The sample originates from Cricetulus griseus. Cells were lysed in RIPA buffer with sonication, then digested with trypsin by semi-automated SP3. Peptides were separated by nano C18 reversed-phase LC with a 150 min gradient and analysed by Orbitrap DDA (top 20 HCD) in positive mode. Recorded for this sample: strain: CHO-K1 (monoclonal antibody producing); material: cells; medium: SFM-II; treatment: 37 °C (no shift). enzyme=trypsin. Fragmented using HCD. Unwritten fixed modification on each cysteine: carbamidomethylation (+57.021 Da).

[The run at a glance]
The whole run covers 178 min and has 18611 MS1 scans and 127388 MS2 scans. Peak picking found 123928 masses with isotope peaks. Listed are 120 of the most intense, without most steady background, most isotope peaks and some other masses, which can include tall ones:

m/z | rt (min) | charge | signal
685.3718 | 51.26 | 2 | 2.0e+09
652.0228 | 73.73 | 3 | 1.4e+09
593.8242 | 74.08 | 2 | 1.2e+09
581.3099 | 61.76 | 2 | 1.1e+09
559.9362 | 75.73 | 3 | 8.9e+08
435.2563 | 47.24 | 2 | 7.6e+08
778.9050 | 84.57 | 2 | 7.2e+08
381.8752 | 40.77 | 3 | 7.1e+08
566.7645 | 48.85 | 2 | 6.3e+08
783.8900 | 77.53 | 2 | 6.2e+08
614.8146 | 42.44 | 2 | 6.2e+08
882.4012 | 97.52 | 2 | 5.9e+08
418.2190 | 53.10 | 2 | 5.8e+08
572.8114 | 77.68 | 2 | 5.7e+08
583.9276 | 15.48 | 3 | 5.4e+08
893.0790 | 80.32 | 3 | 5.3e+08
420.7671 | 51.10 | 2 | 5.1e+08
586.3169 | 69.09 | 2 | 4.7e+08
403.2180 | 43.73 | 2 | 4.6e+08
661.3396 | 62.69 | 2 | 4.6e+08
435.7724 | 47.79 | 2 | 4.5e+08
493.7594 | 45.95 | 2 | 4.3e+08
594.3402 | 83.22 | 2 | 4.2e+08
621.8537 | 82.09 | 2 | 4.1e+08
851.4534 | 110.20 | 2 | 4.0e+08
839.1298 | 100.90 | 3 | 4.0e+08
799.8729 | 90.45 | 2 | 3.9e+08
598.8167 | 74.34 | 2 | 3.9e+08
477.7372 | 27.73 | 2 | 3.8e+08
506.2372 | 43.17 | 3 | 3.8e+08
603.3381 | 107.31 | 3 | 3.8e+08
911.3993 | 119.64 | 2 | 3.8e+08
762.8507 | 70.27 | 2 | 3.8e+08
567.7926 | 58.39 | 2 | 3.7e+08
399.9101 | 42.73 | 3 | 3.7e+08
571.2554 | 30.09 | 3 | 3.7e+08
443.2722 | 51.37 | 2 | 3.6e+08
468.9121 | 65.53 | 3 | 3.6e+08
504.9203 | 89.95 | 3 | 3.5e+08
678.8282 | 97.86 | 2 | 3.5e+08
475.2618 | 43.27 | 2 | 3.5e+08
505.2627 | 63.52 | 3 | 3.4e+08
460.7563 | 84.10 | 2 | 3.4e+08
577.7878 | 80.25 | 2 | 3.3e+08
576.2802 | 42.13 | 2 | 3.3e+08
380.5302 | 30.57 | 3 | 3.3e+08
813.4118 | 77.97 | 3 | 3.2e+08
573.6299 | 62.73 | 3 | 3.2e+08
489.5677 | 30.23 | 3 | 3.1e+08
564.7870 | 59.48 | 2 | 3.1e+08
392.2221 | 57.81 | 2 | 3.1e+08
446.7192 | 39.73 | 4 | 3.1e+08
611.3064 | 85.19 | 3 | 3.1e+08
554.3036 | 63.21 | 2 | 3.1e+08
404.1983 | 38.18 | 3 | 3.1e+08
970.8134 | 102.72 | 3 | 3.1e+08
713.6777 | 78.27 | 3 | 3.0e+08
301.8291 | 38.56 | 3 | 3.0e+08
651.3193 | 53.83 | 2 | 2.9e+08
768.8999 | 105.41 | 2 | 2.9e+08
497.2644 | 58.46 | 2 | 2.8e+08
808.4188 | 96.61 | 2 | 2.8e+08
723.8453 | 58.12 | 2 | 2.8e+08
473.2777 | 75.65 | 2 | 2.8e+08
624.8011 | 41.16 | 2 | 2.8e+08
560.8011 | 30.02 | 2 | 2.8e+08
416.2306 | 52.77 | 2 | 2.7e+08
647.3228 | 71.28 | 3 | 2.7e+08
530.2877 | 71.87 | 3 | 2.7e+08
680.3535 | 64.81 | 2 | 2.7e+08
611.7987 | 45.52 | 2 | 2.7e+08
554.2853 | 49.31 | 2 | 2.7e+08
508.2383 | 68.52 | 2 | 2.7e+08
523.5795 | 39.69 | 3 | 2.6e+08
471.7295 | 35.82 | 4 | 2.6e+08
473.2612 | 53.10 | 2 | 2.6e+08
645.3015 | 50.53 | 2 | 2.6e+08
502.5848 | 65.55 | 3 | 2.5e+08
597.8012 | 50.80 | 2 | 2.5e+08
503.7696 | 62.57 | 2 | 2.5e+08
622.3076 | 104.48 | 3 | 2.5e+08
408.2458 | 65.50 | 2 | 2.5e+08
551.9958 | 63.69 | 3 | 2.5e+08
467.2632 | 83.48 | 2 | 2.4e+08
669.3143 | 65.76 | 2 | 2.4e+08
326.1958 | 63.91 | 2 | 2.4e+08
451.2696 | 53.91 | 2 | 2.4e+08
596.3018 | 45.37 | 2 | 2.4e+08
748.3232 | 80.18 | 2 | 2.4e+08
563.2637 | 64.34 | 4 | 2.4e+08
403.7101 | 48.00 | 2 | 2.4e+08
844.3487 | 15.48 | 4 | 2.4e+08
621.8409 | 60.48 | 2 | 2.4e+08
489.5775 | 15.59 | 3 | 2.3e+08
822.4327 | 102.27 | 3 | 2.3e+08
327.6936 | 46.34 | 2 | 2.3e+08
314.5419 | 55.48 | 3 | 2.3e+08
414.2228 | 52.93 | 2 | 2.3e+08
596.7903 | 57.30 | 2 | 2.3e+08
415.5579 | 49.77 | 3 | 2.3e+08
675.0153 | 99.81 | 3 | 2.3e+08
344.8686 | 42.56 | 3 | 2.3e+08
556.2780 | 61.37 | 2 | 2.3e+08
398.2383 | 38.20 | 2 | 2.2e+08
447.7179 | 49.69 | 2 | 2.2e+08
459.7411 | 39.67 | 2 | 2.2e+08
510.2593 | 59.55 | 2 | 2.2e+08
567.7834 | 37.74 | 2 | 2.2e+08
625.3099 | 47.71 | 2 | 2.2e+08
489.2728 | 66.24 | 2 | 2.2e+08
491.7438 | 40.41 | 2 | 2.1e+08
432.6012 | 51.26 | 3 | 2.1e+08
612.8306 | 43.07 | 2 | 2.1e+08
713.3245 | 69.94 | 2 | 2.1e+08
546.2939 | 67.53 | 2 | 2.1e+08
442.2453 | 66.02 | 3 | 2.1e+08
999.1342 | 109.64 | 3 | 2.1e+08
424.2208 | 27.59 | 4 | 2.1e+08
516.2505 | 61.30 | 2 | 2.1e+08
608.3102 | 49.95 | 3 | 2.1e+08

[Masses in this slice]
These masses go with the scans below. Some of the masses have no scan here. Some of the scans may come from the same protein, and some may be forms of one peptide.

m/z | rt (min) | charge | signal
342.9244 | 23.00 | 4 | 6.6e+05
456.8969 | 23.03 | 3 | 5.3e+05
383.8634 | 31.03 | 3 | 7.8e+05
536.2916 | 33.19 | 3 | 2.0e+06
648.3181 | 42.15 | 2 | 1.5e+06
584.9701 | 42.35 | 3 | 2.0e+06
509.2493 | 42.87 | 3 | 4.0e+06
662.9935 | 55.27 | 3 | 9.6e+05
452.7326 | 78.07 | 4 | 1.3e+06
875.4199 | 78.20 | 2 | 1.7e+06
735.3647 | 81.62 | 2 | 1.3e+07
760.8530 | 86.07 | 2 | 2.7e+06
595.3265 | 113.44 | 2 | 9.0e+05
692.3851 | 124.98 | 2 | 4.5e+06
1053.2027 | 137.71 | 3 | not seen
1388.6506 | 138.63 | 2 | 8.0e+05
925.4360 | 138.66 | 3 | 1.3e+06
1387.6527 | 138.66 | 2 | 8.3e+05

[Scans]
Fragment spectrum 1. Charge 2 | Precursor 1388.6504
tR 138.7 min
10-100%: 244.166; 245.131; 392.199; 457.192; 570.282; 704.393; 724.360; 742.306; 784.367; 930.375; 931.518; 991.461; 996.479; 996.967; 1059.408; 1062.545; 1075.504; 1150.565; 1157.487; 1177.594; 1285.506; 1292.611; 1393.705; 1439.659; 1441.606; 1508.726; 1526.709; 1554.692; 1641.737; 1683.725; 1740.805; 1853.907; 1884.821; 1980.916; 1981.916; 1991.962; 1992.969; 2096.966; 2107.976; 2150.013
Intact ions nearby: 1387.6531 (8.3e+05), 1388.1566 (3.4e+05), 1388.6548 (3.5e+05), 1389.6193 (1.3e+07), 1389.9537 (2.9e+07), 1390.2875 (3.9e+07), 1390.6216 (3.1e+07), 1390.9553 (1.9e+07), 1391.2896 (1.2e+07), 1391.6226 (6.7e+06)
Peaks accounted for: y6 724.360, y10 1150.565, y16 1884.821, y17 1981.916, y17²⁺ 991.461, y19 2150.013, y19²⁺ 1075.504, b2 245.131, b3 392.199
Interpretation: MLFFSPAPDN(deam)FDLEPTLDSFDLSR with an M+1 precursor (highly likely)
From: Selenocysteine-specific elongation factor (I79_010386, G3HIC6)

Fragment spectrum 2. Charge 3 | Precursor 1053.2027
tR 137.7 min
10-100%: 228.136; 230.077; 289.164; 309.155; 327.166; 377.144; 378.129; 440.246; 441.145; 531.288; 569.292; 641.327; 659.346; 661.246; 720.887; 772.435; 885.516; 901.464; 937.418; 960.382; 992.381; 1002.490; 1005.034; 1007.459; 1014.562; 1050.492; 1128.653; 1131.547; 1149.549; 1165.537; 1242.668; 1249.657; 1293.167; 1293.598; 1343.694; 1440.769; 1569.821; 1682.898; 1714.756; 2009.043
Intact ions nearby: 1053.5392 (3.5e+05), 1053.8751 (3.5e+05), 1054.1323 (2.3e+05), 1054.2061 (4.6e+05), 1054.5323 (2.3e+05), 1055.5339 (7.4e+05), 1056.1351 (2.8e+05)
Peaks accounted for: y2 289.164, y4 531.288, y5 659.346, y6 772.435, y7 885.516, y8 1014.562, y10 1242.668, y11 1343.694, y12 1440.769, y12²⁺ 720.887, y13 1569.821, y14 1682.898, y17 2009.043, y17²⁺ 1005.034, b8 937.418, b9 1050.492, b10 1149.549, y5-H2O 641.327, b10-H2O 1131.547, int LN 228.136, int PTQ-H2O 309.155, int PTQ 327.166, int PTQIE 569.292
Interpretation: VMSEM(ox)LTELVPTQIEPTDLELLQELNR (about even) / VM(ox)SEMLTELVPTQIEPTDLELLQELNR (about even)
From: Target of myb1 trafficking protein (Tom1, A0A8C2M512)

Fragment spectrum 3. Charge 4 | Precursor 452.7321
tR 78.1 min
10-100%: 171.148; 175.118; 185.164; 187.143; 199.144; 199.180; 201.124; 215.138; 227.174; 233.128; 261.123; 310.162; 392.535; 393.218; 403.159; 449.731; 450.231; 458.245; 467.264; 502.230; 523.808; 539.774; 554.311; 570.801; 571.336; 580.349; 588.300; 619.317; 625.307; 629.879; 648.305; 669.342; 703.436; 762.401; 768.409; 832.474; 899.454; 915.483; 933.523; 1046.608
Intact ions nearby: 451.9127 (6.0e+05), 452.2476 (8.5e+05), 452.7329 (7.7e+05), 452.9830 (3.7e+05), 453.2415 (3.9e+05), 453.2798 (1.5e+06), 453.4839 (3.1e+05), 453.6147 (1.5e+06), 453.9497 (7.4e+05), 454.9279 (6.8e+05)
Peaks accounted for: y1 175.118, y4 554.311, y5 669.342, y6 768.409, y7 915.483, y7²⁺ 458.245, y8²⁺ 539.774, y9²⁺ 588.300, y9³⁺ 392.535, y7-NH3²⁺ 449.731, b5-H2O 502.230
Interpretation: FTVDGIPYFVDHNKR (almost certain)
From: E3 ubiquitin-protein ligase (A0A8C2MMI2)

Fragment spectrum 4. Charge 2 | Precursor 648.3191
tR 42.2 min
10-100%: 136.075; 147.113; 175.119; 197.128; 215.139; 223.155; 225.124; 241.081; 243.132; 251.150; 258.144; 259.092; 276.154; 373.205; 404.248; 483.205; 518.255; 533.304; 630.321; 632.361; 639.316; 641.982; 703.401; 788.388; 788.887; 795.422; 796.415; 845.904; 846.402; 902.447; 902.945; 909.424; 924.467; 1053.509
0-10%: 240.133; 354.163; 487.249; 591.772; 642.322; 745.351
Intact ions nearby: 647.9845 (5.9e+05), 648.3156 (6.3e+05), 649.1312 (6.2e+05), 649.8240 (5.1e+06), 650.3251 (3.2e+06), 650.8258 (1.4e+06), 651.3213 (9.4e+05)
Peaks accounted for: y1 147.113, y2 276.154, y3 404.248, y5 632.361, y6 795.422, y7 924.467, y8 1053.509, b2 243.132, y2-H2O 258.144, y8-H2O²⁺ 518.255, b2-H2O 225.124, b3-H2O 354.163, b4-H2O 483.205, a2 215.139, precursor-H2O²⁺ 639.316, int EE-H2O 241.081, int EE 259.092, imm. Y 136.075
Interpretation: ELEEYVEKEK (almost certain)
From: Cleavage and polyadenylation specificity factor subunit 2 (Cpsf2, A0A9J7JTB4)

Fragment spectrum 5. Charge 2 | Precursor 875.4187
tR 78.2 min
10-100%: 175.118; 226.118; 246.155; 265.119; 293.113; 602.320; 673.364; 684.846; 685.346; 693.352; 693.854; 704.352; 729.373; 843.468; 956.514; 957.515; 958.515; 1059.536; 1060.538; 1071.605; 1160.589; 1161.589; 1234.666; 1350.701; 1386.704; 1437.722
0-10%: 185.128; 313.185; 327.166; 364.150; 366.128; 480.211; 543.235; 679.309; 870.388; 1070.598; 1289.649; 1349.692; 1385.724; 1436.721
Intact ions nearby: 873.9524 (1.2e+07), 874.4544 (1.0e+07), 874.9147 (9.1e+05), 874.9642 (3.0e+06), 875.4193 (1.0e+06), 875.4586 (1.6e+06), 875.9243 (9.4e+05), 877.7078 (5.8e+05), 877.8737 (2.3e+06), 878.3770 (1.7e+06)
Peaks accounted for: y1 175.118, y2 246.155, y6 602.320, y7 673.364, y9 843.468, y11 1059.536, y12 1160.589, y13 1289.649, y14 1386.704, y14²⁺ 693.854, y15²⁺ 729.373, b2 293.113, b3 364.150, y14-H2O²⁺ 684.846, y14-NH3²⁺ 685.346, a2 265.119, int LAGA 313.185
Interpretation: YEAPQ(deam)TTDGLAGALDAR (highly likely)
From: Target of myb1 trafficking protein (Tom1, A0A8C2M512)

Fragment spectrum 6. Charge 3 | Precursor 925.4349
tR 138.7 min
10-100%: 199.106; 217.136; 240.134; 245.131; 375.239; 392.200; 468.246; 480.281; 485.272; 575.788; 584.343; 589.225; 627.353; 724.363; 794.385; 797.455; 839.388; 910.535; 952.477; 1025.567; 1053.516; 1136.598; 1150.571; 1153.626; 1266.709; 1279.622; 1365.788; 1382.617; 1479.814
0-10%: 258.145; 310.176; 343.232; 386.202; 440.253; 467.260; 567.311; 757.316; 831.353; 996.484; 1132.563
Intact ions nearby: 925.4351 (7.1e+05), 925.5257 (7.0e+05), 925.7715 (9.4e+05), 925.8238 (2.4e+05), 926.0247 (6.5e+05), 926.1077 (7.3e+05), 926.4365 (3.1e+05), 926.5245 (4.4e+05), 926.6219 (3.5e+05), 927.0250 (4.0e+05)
Peaks accounted for: y3 375.239, y6 724.363, y7 839.388, y8 952.477, y9 1053.516, y10 1150.571, y10²⁺ 575.788, y11 1279.622, b2 245.131, b3 392.200, b7 794.385, b12 1382.617, y10-H2O 1132.563, a2 217.136, int PT 199.106, int PDNFD 589.225
Interpretation: MLFFSPAPDNFDLEPTLDSFDLSR (highly likely)
From: Selenocysteine-specific elongation factor (I79_010386, G3HIC6)
Looks chimeric with: VSALNVLQDLGLFGLYK (2+, m/z 925.52): b3 258.145, y2 310.176, y4 480.281, b5 485.272, b6 584.343, y5 627.353, y7 797.455, y8 910.535, y9 1025.567, y10 1153.626, y11 1266.709, y13 1479.814

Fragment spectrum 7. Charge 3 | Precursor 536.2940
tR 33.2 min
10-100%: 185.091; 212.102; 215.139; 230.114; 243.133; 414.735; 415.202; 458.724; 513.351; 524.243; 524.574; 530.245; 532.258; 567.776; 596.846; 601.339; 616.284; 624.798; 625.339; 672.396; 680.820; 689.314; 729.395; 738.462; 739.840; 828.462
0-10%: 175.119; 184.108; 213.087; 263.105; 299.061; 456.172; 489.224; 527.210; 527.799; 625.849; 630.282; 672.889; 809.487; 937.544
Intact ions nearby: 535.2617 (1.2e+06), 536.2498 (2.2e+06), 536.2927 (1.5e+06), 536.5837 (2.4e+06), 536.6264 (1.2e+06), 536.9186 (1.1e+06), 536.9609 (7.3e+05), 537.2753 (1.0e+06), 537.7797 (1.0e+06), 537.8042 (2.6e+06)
Peaks accounted for: y1 175.119, y4 513.351, y6 738.462, y7 809.487, y9 937.544, y12²⁺ 596.846, b3 230.114, b5 415.202, b3-H2O 212.102
Interpretation: GATQGPSAGAAPQPIKR (highly likely)
From: Zinc finger protein 830 (Znf830, A0A8C2LH16)

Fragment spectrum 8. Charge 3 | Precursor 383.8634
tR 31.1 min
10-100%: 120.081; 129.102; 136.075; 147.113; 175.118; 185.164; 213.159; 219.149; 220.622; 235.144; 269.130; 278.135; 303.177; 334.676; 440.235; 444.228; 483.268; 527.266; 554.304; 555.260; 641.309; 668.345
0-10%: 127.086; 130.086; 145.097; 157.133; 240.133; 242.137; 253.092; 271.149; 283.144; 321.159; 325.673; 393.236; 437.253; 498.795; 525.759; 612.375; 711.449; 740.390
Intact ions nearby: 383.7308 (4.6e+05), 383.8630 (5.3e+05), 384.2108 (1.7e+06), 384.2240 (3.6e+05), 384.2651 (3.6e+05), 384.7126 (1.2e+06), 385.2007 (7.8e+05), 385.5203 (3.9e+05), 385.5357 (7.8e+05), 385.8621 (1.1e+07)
Peaks accounted for: y1 175.118, y4 527.266, y5 641.309, y5²⁺ 321.159, y6 740.390, y7²⁺ 444.228, y8²⁺ 525.759, a2 235.144, imm. F 120.081, imm. Y 136.075
Interpretation: VYFVNHNTR (almost certain)
From: E3 ubiquitin-protein ligase (A0A8C2MMI2)

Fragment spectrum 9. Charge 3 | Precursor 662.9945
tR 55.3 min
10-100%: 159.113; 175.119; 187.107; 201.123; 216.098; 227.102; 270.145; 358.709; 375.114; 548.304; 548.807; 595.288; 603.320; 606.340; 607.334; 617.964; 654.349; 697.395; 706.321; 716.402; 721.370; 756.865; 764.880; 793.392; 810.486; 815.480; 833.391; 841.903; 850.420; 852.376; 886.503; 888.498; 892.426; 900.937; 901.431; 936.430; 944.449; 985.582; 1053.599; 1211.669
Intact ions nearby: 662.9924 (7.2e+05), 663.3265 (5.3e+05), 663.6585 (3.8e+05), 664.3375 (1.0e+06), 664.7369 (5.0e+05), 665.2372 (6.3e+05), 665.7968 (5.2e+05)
Peaks accounted for: y1 175.119, y5 603.320, y6 716.402, y6²⁺ 358.709, y7 815.480, y8 886.503, y9 985.582, y11 1211.669, y11²⁺ 606.340, y13²⁺ 721.370, y14²⁺ 764.880, y15²⁺ 793.392, y16²⁺ 850.420, y17²⁺ 900.937, y18²⁺ 944.449, b2 187.107, y10-H2O²⁺ 548.807, y16-NH3²⁺ 841.903, y17-NH3²⁺ 892.426, b3-H2O 270.145, a2 159.113, int TN 216.098, int PE 227.102, int GSDD 375.114, y17²⁺ iso1 901.431
Interpretation: VSTNGSDDPEVAVLGENKR (almost certain)
From: E3 ubiquitin-protein ligase (A0A8C2MMI2)

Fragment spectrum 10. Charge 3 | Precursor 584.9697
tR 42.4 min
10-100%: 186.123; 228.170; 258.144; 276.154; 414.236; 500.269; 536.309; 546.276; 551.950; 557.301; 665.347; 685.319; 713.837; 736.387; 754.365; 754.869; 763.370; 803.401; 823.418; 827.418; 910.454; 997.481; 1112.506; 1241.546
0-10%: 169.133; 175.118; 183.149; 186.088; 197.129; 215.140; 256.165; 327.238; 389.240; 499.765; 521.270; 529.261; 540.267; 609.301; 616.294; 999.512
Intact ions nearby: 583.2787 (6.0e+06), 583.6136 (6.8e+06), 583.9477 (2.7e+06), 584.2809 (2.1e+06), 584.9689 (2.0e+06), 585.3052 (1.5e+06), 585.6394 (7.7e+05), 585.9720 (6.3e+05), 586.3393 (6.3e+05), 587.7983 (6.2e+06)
Peaks accounted for: y2 276.154, y3 389.240, y4 536.309, y5 665.347, y6 736.387, y7 823.418, y8 910.454, y9 997.481, y10 1112.506, y11 1241.546, y12²⁺ 685.319, y13²⁺ 713.837, y14²⁺ 763.370, y15²⁺ 827.418, y15³⁺ 551.950, b2 228.170, b3 327.238, b12²⁺ 609.301, y2-H2O 258.144, y14-H2O²⁺ 754.365, b10-H2O 999.512, int GK 186.123, int VGKE 414.236, y14-H2O²⁺ iso1 754.869
Interpretation: VKVGKEDSSSAEFLEK (almost certain)
From: Sorting nexin-1 (Snx1, G3H530)

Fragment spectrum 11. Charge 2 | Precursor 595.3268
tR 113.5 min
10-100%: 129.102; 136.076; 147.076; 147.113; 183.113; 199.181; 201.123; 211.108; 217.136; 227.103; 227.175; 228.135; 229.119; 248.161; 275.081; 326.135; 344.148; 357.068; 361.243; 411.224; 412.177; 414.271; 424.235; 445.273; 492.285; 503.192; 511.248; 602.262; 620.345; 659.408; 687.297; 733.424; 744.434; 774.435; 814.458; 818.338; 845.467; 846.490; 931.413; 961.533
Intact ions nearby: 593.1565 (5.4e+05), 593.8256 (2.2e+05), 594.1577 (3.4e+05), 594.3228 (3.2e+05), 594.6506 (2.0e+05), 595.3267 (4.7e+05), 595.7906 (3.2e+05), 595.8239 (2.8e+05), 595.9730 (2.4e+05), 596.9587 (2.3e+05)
Peaks accounted for: y1 147.113, y2 248.161, y3 361.243, y4 492.285, y5 620.345, y6 733.424, y8 961.533, b2 229.119, b3 344.148, y1-H2O 129.102, b2-H2O 211.108, b3-H2O 326.135, a2 201.123
Interpretation: EVDILQMLTK (almost certain)
From: 5'-(N(7)-methylguanosine 5'-triphospho)-[mRNA] hydrolase (Dcp1b, A0A8C2MDD7)
Looks chimeric with: DLNCVPEIADTLGAVAK (3+, m/z 595.97): b4 503.192, b5 602.262, y7 659.408, y8 774.435

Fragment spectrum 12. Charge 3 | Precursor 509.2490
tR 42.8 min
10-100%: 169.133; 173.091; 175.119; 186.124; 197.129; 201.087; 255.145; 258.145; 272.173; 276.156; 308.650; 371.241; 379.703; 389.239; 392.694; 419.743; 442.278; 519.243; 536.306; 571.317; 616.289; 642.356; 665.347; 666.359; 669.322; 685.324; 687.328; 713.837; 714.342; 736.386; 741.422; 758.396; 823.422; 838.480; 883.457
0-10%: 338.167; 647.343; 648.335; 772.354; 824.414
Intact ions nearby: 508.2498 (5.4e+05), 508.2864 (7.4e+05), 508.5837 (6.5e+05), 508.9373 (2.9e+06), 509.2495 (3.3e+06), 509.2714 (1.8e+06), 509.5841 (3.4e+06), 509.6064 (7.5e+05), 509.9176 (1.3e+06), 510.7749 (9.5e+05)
Relative to scan 10, this peptide measures about 227.16 Da lighter. Shared peaks include scan 10's y2, y3, y4, y5, y6, y7, y12²⁺ and y13²⁺.
Peaks accounted for: y2 276.156, y3 389.239, y4 536.306, y5 665.347, y6 736.386, y7 823.422, y12²⁺ 685.324, y13²⁺ 713.837, b6 616.289, b6²⁺ 308.650, y2-H2O 258.145, y5-H2O 647.343, b8-H2O 772.354, y13²⁺ iso1 714.342
Interpretation: VGKEDSSSAEFLEK (almost certain)
From: Sorting nexin-1 (Snx1, G3H530)
Looks chimeric with: SKDTSPAPVAEAVPR (3+, m/z 508.94): y1 175.119, y2 272.173, y3 371.241, y4 442.278, b5 519.243, y5 571.317, y6 642.356, b7 687.328, y7 741.422, y8 838.480

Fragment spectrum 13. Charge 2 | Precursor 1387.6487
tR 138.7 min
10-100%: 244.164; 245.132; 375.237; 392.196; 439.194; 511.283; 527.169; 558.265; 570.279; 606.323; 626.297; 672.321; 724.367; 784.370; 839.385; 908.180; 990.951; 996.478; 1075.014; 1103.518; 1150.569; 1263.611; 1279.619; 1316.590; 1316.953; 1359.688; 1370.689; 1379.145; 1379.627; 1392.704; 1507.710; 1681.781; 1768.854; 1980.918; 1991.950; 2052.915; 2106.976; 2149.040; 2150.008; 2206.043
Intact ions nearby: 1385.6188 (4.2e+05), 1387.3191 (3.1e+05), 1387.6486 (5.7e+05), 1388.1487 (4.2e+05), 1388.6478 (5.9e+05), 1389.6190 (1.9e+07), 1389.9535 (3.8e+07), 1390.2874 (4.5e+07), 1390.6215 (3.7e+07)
Same neutral mass as scan 6, in a different charge state and at about the same time. Shared peaks include scan 6's b2, b3, y3, y6, y7, y10 and y11.
Peaks accounted for: y3 375.237, y6 724.367, y7 839.385, y10 1150.569, y11 1279.619, y12 1392.704, y13 1507.710, y15 1768.854, y17 1980.918, y17²⁺ 990.951, y19 2149.040, y19²⁺ 1075.014, b2 245.132, b3 392.196, b5 626.297, precursor-NH3²⁺ 1379.145
Interpretation: MLFFSPAPDNFDLEPTLDSFDLSR (almost certain)
From: Selenocysteine-specific elongation factor (I79_010386, G3HIC6)

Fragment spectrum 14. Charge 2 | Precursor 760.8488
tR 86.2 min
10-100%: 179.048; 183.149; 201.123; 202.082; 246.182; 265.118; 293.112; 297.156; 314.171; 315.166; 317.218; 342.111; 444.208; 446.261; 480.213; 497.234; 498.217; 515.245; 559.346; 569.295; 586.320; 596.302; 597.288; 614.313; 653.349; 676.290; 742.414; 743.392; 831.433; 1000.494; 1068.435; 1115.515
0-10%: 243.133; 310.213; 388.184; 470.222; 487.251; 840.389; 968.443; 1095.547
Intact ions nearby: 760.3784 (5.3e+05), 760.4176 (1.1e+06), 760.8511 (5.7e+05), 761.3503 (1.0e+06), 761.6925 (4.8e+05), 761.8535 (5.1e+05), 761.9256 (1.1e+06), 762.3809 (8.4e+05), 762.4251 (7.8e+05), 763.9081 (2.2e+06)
Peaks accounted for: y6 840.389, y7 968.443, y8 1115.515, b2 293.112, b3-H2O 388.184, a2 265.118
Interpretation: EYLFQEQYLCK (highly likely)
From: Selenocysteine-specific elongation factor (I79_010386, G3HIC6)

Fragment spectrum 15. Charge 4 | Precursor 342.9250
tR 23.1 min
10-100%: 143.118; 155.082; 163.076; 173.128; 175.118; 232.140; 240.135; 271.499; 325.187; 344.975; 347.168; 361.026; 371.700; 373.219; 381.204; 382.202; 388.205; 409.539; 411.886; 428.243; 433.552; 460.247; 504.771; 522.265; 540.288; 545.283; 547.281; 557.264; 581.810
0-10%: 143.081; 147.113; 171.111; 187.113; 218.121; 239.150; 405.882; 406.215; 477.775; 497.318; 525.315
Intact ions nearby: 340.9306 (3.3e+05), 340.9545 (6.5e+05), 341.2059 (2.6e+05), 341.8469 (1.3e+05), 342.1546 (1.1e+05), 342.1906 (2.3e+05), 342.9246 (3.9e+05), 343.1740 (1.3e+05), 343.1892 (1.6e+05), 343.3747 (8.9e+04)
Peaks accounted for: y1 175.118, y2 232.140, y3 347.168, y4 460.247, y5 547.281, y9²⁺ 504.771, y10²⁺ 540.288, y11³⁺ 409.539, b2 143.081
Interpretation: AAM(ox)AARPHSIDGR (almost certain)
From: Heterogeneous nuclear ribonucleoproteins A2/B1 (Hnrnpa2b1, A0A8C2MXI6)

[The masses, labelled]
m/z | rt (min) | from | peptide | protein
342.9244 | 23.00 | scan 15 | AAM(ox)AARPHSIDGR | Hnrnpa2b1
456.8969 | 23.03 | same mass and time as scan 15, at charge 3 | AAM(ox)AARPHSIDGR | Hnrnpa2b1
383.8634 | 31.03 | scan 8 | VYFVNHNTR | E3 ubiquitin-protein ligase (A0A8C2MMI2)
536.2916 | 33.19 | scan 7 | GATQGPSAGAAPQPIKR | Znf830
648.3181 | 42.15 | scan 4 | ELEEYVEKEK | Cpsf2
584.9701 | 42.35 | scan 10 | VKVGKEDSSSAEFLEK | Snx1
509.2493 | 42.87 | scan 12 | VGKEDSSSAEFLEK | Snx1
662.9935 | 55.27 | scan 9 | VSTNGSDDPEVAVLGENKR | E3 ubiquitin-protein ligase (A0A8C2MMI2)
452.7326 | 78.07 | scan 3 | FTVDGIPYFVDHNKR | E3 ubiquitin-protein ligase (A0A8C2MMI2)
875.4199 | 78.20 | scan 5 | YEAPQ(deam)TTDGLAGALDAR | Tom1
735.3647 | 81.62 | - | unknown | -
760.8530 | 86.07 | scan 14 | EYLFQEQYLCK | Selenocysteine-specific elongation factor (G3HIC6)
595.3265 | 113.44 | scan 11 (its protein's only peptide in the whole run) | EVDILQMLTK | Dcp1b (rests on one peptide)
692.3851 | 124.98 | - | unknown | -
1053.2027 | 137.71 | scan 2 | VMSEM(ox)LTELVPTQIEPTDLELLQELNR (site uncertain) | Tom1
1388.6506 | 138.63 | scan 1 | MLFFSPAPDN(deam)FDLEPTLDSFDLSR with an M+1 precursor | Selenocysteine-specific elongation factor (G3HIC6)
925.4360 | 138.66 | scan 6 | MLFFSPAPDNFDLEPTLDSFDLSR | Selenocysteine-specific elongation factor (G3HIC6)
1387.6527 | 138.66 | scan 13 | MLFFSPAPDNFDLEPTLDSFDLSR | Selenocysteine-specific elongation factor (G3HIC6)

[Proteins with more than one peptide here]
- Scans 1, 6, 13 and 14: 2 peptides of Selenocysteine-specific elongation factor (I79_010386, G3HIC6). These scans cover residues 334-368 of its 583 residues.
- Scans 2 and 5: 2 peptides of Target of myb1 trafficking protein (Tom1, A0A8C2M512). These scans cover residues 233-259 and 403-419 of its 509 residues.
- Scans 3, 8 and 9: 3 peptides of E3 ubiquitin-protein ligase (A0A8C2MMI2). These scans cover residues 193-211, 435-443 and 469-483 of its 884 residues.
- Scans 10 and 12: 2 peptides of Sorting nexin-1 (Snx1, G3H530). These scans cover residues 222-237 of its 522 residues.